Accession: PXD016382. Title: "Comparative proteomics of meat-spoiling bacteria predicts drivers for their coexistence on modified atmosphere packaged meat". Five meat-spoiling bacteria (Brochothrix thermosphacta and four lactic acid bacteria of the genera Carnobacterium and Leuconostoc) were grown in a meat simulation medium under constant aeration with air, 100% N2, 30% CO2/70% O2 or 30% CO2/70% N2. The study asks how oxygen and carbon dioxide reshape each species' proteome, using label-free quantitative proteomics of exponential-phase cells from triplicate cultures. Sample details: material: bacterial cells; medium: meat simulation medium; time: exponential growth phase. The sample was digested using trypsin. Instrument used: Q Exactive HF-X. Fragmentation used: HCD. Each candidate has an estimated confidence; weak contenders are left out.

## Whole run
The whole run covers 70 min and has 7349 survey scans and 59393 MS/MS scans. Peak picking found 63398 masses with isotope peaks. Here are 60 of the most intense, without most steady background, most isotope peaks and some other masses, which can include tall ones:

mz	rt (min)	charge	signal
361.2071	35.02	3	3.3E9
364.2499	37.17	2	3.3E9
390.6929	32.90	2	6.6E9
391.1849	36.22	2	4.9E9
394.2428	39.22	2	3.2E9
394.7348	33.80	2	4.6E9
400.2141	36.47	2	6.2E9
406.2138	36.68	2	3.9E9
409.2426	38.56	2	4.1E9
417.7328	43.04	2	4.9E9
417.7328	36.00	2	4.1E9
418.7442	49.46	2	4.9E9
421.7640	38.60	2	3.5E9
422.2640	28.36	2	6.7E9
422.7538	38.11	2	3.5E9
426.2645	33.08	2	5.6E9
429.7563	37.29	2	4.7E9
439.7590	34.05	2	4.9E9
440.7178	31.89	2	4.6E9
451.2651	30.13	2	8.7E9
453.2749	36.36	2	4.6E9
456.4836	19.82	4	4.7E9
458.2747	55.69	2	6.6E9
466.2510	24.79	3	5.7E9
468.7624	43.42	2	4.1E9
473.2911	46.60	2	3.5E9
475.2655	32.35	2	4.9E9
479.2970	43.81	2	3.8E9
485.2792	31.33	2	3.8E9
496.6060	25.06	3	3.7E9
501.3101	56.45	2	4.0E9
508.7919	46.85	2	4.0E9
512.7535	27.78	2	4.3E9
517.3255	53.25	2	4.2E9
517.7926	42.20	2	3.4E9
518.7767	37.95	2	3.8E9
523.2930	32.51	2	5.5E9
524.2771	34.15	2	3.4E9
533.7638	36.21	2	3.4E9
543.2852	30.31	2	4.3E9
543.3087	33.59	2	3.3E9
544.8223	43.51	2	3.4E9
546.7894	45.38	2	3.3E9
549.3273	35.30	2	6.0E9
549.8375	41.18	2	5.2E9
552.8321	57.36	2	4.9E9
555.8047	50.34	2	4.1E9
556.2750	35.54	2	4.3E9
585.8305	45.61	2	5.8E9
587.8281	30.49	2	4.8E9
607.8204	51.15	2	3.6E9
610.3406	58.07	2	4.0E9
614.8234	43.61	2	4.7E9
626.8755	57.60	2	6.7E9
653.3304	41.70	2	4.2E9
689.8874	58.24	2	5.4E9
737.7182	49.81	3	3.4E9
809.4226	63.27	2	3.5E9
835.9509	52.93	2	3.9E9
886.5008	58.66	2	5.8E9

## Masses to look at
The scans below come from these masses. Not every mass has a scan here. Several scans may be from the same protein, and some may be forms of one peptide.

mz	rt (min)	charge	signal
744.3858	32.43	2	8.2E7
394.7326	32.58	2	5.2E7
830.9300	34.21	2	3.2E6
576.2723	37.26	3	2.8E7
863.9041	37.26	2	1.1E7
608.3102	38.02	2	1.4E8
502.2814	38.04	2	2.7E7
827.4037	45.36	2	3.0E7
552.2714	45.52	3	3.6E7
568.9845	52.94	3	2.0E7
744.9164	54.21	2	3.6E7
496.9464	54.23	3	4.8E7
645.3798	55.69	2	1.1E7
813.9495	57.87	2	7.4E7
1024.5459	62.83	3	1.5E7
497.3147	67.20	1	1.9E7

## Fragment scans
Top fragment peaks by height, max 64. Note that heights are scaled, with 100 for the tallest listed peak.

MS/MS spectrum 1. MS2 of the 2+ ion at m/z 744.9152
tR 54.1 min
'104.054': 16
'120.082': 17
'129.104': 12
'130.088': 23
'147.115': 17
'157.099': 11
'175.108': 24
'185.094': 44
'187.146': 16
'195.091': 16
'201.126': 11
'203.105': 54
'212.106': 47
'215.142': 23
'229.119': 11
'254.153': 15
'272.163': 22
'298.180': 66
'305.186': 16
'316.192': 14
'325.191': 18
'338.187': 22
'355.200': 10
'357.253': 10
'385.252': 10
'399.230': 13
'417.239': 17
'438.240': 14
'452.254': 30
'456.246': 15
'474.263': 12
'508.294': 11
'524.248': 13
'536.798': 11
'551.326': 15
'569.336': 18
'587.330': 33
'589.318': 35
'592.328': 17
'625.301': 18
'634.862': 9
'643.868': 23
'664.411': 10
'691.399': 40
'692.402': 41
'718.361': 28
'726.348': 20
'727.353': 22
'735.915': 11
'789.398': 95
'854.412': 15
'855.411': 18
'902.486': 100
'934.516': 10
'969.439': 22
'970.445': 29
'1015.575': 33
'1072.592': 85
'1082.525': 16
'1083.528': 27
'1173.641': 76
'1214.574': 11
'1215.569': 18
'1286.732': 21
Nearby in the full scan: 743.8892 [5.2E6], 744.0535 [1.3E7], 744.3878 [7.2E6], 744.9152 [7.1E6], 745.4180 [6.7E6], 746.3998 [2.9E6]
Fragment ions: 147.115 [y_1] | 305.186 [y_3] | 452.254 [y_4] | 589.318 [y_5] | 718.361 [y_6] | 789.398 [y_7] | 902.486 [y_8] | 1015.575 [y_9] | 508.294 [y_9++] | 1072.592 [y_10] | 536.798 [y_10++] | 1173.641 [y_11] | 587.330 [y_11++] | 1286.732 [y_12] | 643.868 [y_12++] | 203.105 [b_2] | 316.192 [b_3] | 417.239 [b_4] | 474.263 [b_5] | 129.104 [y_1-H2O] | 130.088 [y_1-NH3] | 634.862 [y_12-H2O++] | 185.094 [b_2-H2O] | 298.180 [b_3-H2O] | 399.230 [b_4-H2O] | 456.246 [b_5-H2O] | 569.336 [b_6-H2O] | 175.108 [a_2] | 735.915 [precursor-H2O++] | 187.146 [int. TL-CO] | 215.142 [int. TL] | 254.153 [int. LTG-H2O] | 272.163 [int. LTG] | 385.252 [int. LTGL] | 120.082 [immonium F]
Peptide candidates:
1) TTLTGLIAEHFGTK - very strong
Likely interfering peptide: GHIGLNVPNIMLDQTTGEYR, 3+, precursor 743.38. Ions: 195.091 [b_2] | 338.187 [y_2] | 592.328 [b_6] | 625.301 [y_5] | 691.399 [b_7] | 726.348 [y_6] | 854.412 [y_7] | 969.439 [y_8] | 1082.525 [y_9]

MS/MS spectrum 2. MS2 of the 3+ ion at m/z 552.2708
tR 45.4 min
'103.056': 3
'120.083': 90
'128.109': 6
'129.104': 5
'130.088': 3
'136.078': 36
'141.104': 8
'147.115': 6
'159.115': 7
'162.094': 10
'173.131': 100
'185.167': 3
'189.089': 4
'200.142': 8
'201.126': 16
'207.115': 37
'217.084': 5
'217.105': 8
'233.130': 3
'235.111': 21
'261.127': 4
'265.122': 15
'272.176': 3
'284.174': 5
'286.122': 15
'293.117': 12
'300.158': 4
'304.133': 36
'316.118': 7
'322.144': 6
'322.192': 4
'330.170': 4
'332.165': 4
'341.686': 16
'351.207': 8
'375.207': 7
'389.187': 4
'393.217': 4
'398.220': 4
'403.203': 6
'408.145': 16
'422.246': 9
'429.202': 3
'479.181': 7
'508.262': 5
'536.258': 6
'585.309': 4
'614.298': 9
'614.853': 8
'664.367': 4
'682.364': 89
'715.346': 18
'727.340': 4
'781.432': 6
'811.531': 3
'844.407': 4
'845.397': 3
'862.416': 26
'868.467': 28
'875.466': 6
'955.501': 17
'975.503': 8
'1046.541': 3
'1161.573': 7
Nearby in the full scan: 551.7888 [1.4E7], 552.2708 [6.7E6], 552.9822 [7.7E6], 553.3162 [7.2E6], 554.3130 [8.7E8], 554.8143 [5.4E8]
Fragment ions: 147.115 [y_1] | 284.174 [y_2] | 398.220 [y_3] | 614.298 [y_5] | 715.346 [y_6] | 862.416 [y_7] | 975.503 [y_8] | 1046.541 [y_9] | 1161.573 [y_10] | 727.340 [y_12++] | 201.126 [b_2] | 129.104 [y_1-H2O] | 130.088 [y_1-NH3] | 844.407 [y_7-H2O] | 845.397 [y_7-NH3] | 173.131 [a_2] | 189.089 [int. TS] | 217.084 [int. SE] | 265.122 [int. YE-CO] | 293.117 [int. YE] | 300.158 [int. DAL] | 316.118 [int. EDA] | 408.145 [int. YED] | 429.202 [int. EDAL] | 479.181 [int. YEDA] | 120.083 [immonium F] | 136.078 [immonium Y]
Peptide candidates:
1) SIYEDALFTSENHK via the M+1 peak - very strong

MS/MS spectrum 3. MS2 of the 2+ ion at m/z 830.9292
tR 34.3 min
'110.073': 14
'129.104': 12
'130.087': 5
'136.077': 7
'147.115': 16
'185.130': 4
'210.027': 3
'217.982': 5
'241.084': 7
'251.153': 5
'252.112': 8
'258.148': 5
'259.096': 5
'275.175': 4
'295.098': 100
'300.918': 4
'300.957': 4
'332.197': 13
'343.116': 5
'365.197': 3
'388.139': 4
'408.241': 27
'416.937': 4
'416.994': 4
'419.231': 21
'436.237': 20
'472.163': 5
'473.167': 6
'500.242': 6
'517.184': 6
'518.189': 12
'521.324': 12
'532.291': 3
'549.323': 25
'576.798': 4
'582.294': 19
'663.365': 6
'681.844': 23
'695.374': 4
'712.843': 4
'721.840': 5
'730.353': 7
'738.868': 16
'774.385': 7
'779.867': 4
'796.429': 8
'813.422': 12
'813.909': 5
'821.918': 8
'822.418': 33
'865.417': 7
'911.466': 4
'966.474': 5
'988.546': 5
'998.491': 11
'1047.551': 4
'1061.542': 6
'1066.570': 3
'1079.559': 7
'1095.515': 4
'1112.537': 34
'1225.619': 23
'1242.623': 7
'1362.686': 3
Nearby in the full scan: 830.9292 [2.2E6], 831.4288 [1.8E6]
Fragment ions: 147.115 [y_1] | 275.175 [y_2] | 332.197 [y_3] | 419.231 [y_4] | 582.294 [y_5] | 695.374 [y_6] | 796.429 [y_7] | 998.491 [y_9] | 1112.537 [y_10] | 1225.619 [y_11] | 1362.686 [y_12] | 681.844 [y_12++] | 738.868 [y_13++] | 774.385 [y_14++] | 185.130 [b_2] | 436.237 [b_4] | 549.323 [b_5] | 663.365 [b_6] | 966.474 [b_9] | 1079.559 [b_10] | 1242.623 [b_11] | 129.104 [y_1-H2O] | 130.087 [y_1-NH3] | 258.148 [y_2-NH3] | 1095.515 [y_10-NH3] | 730.353 [y_13-NH3++] | 532.291 [b_5-NH3] | 1061.542 [b_10-H2O] | 408.241 [a_4] | 521.324 [a_5] | 821.918 [precursor-H2O++] | 822.418 [precursor-NH3++] | 251.153 [int. HL] | 252.112 [int. NH] | 365.197 [int. NHL] | 110.073 [immonium H] | 136.077 [immonium Y]
Peptide candidates:
1) LANHLNSDTIYSGQK - very strong

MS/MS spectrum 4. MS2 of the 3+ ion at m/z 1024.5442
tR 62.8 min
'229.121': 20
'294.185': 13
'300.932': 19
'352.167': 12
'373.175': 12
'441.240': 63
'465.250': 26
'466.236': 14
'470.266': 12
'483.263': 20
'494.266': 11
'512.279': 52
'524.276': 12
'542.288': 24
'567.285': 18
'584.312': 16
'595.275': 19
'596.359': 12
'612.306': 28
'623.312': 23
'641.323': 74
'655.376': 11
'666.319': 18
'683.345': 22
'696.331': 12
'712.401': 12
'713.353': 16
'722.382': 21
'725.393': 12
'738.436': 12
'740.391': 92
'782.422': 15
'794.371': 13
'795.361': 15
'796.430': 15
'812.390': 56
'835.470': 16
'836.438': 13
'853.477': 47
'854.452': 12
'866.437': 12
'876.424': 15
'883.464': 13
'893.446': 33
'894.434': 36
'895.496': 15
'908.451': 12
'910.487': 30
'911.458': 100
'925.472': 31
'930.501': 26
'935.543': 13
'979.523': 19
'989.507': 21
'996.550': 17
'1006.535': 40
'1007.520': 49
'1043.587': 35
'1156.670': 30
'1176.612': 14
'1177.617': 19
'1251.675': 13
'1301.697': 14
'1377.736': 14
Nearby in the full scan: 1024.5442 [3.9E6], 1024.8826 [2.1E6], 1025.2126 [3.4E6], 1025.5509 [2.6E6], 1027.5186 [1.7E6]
Fragment ions: 930.501 [y_8] | 1043.587 [y_9] | 1156.670 [y_10] | 1177.617 [y_20++] | 1301.697 [y_22++] | 229.121 [b_2] | 470.266 [b_4]
Peptide candidates:
1) IDLQTFDLEQNKNQEVILDQIDQALK - weak

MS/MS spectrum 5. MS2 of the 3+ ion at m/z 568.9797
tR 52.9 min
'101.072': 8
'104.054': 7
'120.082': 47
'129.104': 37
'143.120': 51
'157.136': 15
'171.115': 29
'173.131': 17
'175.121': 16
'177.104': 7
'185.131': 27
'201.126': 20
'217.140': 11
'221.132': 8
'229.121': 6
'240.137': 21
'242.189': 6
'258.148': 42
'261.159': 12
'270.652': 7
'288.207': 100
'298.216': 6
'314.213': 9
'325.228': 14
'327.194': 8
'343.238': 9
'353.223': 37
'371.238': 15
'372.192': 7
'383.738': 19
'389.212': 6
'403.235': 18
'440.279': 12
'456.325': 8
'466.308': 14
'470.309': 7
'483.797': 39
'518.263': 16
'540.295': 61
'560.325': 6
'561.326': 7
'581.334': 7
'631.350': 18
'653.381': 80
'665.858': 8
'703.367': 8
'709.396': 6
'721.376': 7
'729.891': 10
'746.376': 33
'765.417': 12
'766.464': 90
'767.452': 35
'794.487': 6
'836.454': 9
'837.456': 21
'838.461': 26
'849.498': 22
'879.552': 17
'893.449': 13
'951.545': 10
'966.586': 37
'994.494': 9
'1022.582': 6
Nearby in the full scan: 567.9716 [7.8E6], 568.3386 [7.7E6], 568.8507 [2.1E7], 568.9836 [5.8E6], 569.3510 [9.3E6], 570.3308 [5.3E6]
Fragment ions: 261.159 [y_2] | 518.263 [y_4] | 631.350 [y_5] | 746.376 [y_6] | 893.449 [y_7] | 994.494 [y_8] | 242.189 [b_2] | 470.309 [b_4] | 129.104 [y_1-H2O] | 372.192 [y_3-NH3] | 794.487 [b_7-H2O] | 101.072 [immonium Q] | 120.082 [immonium F]
Peptide candidates:
1) IKIDLQTFDLEQNK - strong
Likely interfering peptide: GLSILLHDLR, 2+, precursor 568.85. Ions: 171.115 [b_2] | 175.121 [y_1] | 258.148 [b_3] | 288.207 [y_2] | 403.235 [y_3] | 540.295 [y_4] | 653.381 [y_5] | 766.464 [y_6] | 849.498 [b_8] | 879.552 [y_7] | 966.586 [y_8]

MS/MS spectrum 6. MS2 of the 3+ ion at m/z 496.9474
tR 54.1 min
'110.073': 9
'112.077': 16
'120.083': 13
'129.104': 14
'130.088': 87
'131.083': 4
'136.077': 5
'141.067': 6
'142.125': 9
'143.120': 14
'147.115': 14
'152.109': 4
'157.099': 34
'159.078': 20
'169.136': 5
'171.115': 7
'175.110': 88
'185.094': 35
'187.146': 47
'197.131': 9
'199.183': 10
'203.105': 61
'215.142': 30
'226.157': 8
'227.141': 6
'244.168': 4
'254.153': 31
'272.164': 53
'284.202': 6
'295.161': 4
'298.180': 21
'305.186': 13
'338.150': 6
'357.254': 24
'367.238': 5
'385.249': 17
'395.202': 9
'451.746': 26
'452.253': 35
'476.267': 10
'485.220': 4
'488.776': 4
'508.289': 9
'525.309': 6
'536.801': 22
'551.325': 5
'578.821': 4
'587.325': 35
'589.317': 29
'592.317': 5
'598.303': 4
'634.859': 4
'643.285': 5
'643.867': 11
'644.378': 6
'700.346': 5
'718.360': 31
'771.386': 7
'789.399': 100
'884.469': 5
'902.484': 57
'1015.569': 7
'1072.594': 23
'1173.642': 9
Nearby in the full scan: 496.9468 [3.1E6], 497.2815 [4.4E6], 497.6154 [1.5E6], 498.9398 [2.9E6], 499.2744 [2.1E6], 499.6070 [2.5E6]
Same neutral mass as scan 1, in a different charge state and at about the same time. The peaks in common include that scan's y_8, y_9, y_9++, y_10, y_10++, y_11, y_11++ and y_12++.
Fragment ions: 147.115 [y_1] | 305.186 [y_3] | 452.253 [y_4] | 589.317 [y_5] | 295.161 [y_5++] | 718.360 [y_6] | 789.399 [y_7] | 395.202 [y_7++] | 902.484 [y_8] | 451.746 [y_8++] | 1015.569 [y_9] | 508.289 [y_9++] | 1072.594 [y_10] | 536.801 [y_10++] | 1173.642 [y_11] | 587.325 [y_11++] | 643.867 [y_12++] | 203.105 [b_2] | 129.104 [y_1-H2O] | 130.088 [y_1-NH3] | 700.346 [y_6-H2O] | 771.386 [y_7-H2O] | 884.469 [y_8-H2O] | 634.859 [y_12-H2O++] | 185.094 [b_2-H2O] | 298.180 [b_3-H2O] | 175.110 [a_2] | 131.083 [int. TG-CO] | 141.067 [int. TG-H2O] | 143.120 [int. GL-CO] | 159.078 [int. TG] | 171.115 [int. GL] | 187.146 [int. TL-CO] | 197.131 [int. TL-H2O] | 215.142 [int. TL] | 254.153 [int. LTG-H2O] | 272.164 [int. LTG] | 284.202 [int. GLI] | 338.150 [int. AEH] | 385.249 [int. LTGL] | 485.220 [int. AEHF] | 110.073 [immonium H] | 120.083 [immonium F]
Peptide candidates:
1) TTLTGLIAEHFGTK - very strong

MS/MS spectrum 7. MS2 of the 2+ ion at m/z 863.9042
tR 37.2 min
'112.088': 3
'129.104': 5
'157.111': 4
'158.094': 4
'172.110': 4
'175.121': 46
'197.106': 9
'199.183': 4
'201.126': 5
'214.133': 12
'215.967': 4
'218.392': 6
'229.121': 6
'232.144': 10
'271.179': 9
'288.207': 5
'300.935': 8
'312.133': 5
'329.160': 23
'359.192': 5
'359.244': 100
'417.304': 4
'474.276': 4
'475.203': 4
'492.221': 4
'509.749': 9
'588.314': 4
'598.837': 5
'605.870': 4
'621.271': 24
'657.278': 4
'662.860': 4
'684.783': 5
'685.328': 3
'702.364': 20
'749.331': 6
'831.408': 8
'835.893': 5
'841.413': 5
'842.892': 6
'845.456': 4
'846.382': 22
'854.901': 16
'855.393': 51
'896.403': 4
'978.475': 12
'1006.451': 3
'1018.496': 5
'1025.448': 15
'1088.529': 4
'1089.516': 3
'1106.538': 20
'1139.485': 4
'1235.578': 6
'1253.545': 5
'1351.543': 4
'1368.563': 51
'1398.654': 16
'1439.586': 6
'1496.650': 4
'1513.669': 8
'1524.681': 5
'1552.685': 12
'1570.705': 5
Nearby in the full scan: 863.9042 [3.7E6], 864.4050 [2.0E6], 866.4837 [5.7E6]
Fragment ions: 175.121 [y_1] | 288.207 [y_2] | 359.244 [y_3] | 474.276 [y_4] | 588.314 [y_5] | 702.364 [y_6] | 831.408 [y_7] | 978.475 [y_8] | 1106.538 [y_9] | 1235.578 [y_10] | 1398.654 [y_11] | 1513.669 [y_12] | 214.133 [b_2] | 329.160 [b_3] | 492.221 [b_4] | 621.271 [b_5] | 749.331 [b_6] | 896.403 [b_7] | 1025.448 [b_8] | 1139.485 [b_9] | 1253.545 [b_10] | 1368.563 [b_11] | 684.783 [b_11++] | 1439.586 [b_12] | 1552.685 [b_13] | 157.111 [y_1-H2O] | 158.094 [y_1-NH3] | 271.179 [y_2-NH3] | 685.328 [y_6-NH3] | 1088.529 [y_9-H2O] | 1089.516 [y_9-NH3] | 1496.650 [y_12-NH3] | 197.106 [b_2-NH3] | 312.133 [b_3-NH3] | 475.203 [b_4-NH3] | 1351.543 [b_11-NH3] | 1524.681 [a_13] | 854.901 [precursor-H2O++] | 855.393 [precursor-NH3++] | 112.088 [immonium R-NH3]
Peptide candidates:
1) GRDYEQFENNDALR - very strong

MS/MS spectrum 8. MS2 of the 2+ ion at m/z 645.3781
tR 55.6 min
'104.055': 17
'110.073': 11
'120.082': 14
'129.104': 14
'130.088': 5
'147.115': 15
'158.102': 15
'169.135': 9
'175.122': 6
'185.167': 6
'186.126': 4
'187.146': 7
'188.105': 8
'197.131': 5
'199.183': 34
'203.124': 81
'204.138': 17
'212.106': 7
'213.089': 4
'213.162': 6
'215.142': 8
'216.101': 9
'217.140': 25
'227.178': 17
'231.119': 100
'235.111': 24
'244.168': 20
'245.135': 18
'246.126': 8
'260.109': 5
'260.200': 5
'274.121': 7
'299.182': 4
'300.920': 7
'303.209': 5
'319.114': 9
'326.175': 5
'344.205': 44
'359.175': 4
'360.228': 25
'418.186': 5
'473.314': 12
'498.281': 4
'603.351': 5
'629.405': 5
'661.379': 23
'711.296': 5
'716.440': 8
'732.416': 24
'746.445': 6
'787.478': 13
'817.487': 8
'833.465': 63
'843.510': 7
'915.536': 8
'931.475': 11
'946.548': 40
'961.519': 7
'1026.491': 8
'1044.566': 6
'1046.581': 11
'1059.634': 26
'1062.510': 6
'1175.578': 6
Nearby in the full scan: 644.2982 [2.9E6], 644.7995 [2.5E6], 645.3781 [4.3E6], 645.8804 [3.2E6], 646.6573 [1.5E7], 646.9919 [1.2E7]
Fragment ions: 147.115 [y_1] | 204.138 [y_2] | 303.209 [y_3] | 360.228 [y_4] | 473.314 [y_5] | 661.379 [y_7] | 732.416 [y_8] | 833.465 [y_9] | 946.548 [y_10] | 1059.634 [y_11] | 231.119 [b_2] | 344.205 [b_3] | 129.104 [y_1-H2O] | 130.088 [y_1-NH3] | 186.126 [y_2-H2O] | 203.124 [a_2] | 185.167 [int. VI-CO] | 187.146 [int. IT-CO] | 197.131 [int. IT-H2O] | 199.183 [int. II-CO] | 213.162 [int. VI] | 215.142 [int. IT] | 227.178 [int. II] | 260.109 [int. AGM] | 104.055 [immonium M]
Peptide candidates:
1) MVIITAGMIGVGK - very strong
Likely interfering peptide: LMMQALETVVR, 2+, precursor 645.86. Ions: 175.122 [y_1] | 245.135 [b_2] | 603.351 [y_5] | 716.440 [y_6] | 787.478 [y_7] | 915.536 [y_8] | 1046.581 [y_9]

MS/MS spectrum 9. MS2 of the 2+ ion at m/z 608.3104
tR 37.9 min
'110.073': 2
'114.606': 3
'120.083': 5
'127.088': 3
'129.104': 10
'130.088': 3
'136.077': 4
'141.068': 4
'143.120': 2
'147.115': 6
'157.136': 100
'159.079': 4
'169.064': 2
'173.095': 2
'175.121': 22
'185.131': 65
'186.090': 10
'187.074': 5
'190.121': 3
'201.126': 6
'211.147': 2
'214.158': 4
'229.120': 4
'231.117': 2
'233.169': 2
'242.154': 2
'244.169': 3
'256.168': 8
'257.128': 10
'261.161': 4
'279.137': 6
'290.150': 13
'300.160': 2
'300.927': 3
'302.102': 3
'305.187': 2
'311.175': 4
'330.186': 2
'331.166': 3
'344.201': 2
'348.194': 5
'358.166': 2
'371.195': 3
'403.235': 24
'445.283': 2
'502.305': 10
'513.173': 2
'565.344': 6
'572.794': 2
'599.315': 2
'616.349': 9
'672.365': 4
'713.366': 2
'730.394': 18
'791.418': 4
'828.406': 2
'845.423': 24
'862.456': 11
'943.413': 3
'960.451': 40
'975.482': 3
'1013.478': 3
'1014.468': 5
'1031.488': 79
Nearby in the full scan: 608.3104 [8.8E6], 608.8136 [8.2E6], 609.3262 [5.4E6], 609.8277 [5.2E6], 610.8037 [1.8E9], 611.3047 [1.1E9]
Fragment ions: 175.121 [y_1] | 290.150 [y_2] | 403.235 [y_3] | 502.305 [y_4] | 616.349 [y_5] | 730.394 [y_6] | 845.423 [y_7] | 960.451 [y_8] | 1031.488 [y_9] | 572.794 [y_10++] | 185.131 [b_2] | 256.168 [b_3] | 371.195 [b_4] | 713.366 [y_6-NH3] | 1013.478 [y_9-H2O] | 1014.468 [y_9-NH3] | 157.136 [a_2] | 159.079 [int. AD-CO] | 187.074 [int. AD] | 201.126 [int. LD-CO] | 229.120 [int. LD] | 300.160 [int. LAD] | 302.102 [int. ADD]
Peptide candidates:
1) ALADDNNVLDR - very strong

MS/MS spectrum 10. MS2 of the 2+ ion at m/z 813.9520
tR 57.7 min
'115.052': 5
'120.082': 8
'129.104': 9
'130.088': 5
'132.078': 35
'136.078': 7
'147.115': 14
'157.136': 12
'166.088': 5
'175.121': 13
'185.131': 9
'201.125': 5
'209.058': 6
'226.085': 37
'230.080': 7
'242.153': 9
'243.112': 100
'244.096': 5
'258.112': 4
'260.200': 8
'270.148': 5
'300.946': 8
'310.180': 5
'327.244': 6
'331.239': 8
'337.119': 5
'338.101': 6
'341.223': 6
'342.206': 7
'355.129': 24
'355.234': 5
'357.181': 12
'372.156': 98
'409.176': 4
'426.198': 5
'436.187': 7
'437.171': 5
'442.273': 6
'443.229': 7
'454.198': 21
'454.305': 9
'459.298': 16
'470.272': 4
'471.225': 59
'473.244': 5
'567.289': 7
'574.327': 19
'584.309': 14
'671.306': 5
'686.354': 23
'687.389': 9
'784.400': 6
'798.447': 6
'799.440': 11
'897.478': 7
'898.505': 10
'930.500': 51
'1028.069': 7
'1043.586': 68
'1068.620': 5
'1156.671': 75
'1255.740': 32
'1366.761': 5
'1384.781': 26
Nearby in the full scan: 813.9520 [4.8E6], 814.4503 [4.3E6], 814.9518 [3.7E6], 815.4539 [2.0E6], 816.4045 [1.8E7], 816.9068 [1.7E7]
Fragment ions: 147.115 [y_1] | 260.200 [y_2] | 331.239 [y_3] | 459.298 [y_4] | 574.327 [y_5] | 930.500 [y_8] | 1043.586 [y_9] | 1156.671 [y_10] | 1255.740 [y_11] | 1384.781 [y_12] | 243.112 [b_2] | 372.156 [b_3] | 471.225 [b_4] | 584.309 [b_5] | 129.104 [y_1-H2O] | 130.088 [y_1-NH3] | 442.273 [y_4-NH3] | 798.447 [y_7-NH3] | 226.085 [b_2-NH3] | 355.129 [b_3-NH3] | 454.198 [b_4-NH3] | 567.289 [b_5-NH3] | 443.229 [a_4] | 157.136 [int. AL-CO] | 185.131 [int. AL] | 242.153 [int. QI] | 244.096 [int. DQ] | 258.112 [int. QE] | 342.206 [int. EVI] | 357.181 [int. QEV]
Peptide candidates:
1) NQEVILDQIDQALK - very strong

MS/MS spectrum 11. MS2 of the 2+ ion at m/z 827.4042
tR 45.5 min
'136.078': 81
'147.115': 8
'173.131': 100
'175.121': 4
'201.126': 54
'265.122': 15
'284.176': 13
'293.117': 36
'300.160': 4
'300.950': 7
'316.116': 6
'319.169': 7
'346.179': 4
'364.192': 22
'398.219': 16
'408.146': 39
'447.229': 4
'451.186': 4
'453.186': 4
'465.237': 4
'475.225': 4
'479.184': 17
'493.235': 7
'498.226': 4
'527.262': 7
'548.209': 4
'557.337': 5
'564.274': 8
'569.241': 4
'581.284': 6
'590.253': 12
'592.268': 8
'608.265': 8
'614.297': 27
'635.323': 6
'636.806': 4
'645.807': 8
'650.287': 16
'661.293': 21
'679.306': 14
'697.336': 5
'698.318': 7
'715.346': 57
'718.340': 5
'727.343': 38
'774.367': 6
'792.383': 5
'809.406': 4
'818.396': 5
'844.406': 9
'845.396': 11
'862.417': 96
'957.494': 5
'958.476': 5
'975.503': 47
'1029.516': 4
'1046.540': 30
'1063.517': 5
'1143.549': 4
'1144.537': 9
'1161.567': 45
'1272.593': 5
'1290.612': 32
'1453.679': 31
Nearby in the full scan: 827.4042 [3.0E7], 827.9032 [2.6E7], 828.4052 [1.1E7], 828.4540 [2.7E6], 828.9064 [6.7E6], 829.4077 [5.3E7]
Fragment ions: 147.115 [y_1] | 284.176 [y_2] | 398.219 [y_3] | 527.262 [y_4] | 614.297 [y_5] | 715.346 [y_6] | 862.417 [y_7] | 975.503 [y_8] | 1046.540 [y_9] | 1161.567 [y_10] | 581.284 [y_10++] | 1290.612 [y_11] | 645.807 [y_11++] | 1453.679 [y_12] | 727.343 [y_12++] | 201.126 [b_2] | 364.192 [b_3] | 493.235 [b_4] | 608.265 [b_5] | 679.306 [b_6] | 792.383 [b_7] | 697.336 [y_6-H2O] | 698.318 [y_6-NH3] | 844.406 [y_7-H2O] | 845.396 [y_7-NH3] | 957.494 [y_8-H2O] | 958.476 [y_8-NH3] | 1029.516 [y_9-NH3] | 1143.549 [y_10-H2O] | 1144.537 [y_10-NH3] | 1272.593 [y_11-H2O] | 636.806 [y_11-H2O++] | 718.340 [y_12-H2O++] | 346.179 [b_3-H2O] | 475.225 [b_4-H2O] | 590.253 [b_5-H2O] | 661.293 [b_6-H2O] | 173.131 [a_2] | 465.237 [a_4] | 818.396 [precursor-H2O++] | 265.122 [int. YE-CO] | 293.117 [int. YE] | 300.160 [int. DAL] | 316.116 [int. EDA] | 408.146 [int. YED] | 447.229 [int. DALF] | 479.184 [int. YEDA] | 136.078 [immonium Y]
Peptide candidates:
1) SIYEDALFTSENHK - very strong

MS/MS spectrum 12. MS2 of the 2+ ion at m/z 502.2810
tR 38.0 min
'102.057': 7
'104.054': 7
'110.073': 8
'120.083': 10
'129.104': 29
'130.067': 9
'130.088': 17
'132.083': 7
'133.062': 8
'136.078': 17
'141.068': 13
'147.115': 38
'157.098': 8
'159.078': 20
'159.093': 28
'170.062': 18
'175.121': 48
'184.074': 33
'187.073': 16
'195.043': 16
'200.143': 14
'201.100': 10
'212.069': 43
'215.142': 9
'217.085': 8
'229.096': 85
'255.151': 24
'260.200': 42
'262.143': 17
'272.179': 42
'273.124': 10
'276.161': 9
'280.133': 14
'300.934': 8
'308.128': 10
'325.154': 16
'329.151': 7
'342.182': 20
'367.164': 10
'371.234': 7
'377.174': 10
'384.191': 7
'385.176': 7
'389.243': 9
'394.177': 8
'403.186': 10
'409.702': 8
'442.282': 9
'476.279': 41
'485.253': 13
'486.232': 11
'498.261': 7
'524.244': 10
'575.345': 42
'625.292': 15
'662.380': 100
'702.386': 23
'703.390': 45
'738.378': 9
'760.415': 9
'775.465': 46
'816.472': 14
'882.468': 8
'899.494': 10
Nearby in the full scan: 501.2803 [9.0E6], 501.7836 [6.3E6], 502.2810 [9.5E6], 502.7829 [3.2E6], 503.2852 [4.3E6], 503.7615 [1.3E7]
Fragment ions: 147.115 [y_1] | 260.200 [y_2] | 389.243 [y_3] | 476.279 [y_4] | 575.345 [y_5] | 662.380 [y_6] | 775.465 [y_7] | 229.096 [b_2] | 342.182 [b_3] | 129.104 [y_1-H2O] | 130.088 [y_1-NH3] | 371.234 [y_3-H2O] | 212.069 [b_2-NH3] | 325.154 [b_3-NH3] | 201.100 [a_2] | 217.085 [int. SE] | 403.186 [int. SVSE] | 102.057 [immonium E]
Peptide candidates:
1) NNLSVSEIK - weak
2) NNLSVSELK - weak

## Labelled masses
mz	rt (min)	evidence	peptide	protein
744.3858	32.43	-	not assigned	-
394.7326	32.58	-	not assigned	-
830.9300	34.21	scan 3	LANHLNSDTIYSGQK	Peptidoglycan hydrolase (A0ABM9V161)
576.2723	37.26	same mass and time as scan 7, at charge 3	GRDYEQFENNDALR	Deoxyadenosine kinase / Deoxyguanosine kinase (A0A9Q3T044)
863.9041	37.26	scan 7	GRDYEQFENNDALR	Deoxyadenosine kinase / Deoxyguanosine kinase (A0A9Q3T044)
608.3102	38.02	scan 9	ALADDNNVLDR	Deoxyadenosine kinase / Deoxyguanosine kinase (A0A9Q3T044)
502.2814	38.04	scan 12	NNLSVSEIK (I or L uncertain)	Peptidoglycan hydrolase (A0ABM9V161)
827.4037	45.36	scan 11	SIYEDALFTSENHK	Deoxyadenosine kinase / Deoxyguanosine kinase (A0A9Q3T044)
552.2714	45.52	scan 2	SIYEDALFTSENHK via the M+1 peak	Deoxyadenosine kinase / Deoxyguanosine kinase (A0A9Q3T044)
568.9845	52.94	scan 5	IKIDLQTFDLEQNK	Deoxyadenosine kinase / Deoxyguanosine kinase (A0A9Q3T044)
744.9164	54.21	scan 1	TTLTGLIAEHFGTK	Deoxyadenosine kinase / Deoxyguanosine kinase (A0A9Q3T044)
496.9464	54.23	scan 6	TTLTGLIAEHFGTK	Deoxyadenosine kinase / Deoxyguanosine kinase (A0A9Q3T044)
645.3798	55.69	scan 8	MVIITAGMIGVGK	Deoxyadenosine kinase / Deoxyguanosine kinase (A0A9Q3T044)
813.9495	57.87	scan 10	NQEVILDQIDQALK	Deoxyadenosine kinase / Deoxyguanosine kinase (A0A9Q3T044)
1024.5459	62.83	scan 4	IDLQTFDLEQNKNQEVILDQIDQALK (uncertain)	Deoxyadenosine kinase / Deoxyguanosine kinase (A0A9Q3T044), if the peptide is right
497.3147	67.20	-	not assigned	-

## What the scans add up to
- Scans 1, 2, 5, 6, 7, 8, 9, 10 and 11: 7 peptides of Deoxyadenosine kinase / Deoxyguanosine kinase (C122C_0436, A0A9Q3T044). These scans cover residues 1-27, 68-92, 144-157 and 180-207 of its 210 residues. Scan 4 may belong here too.
- Scans 3 and 12: 2 peptides of Peptidoglycan hydrolase (C122C_0665, A0ABM9V161). These scans cover residues 43-66 of its 586 residues.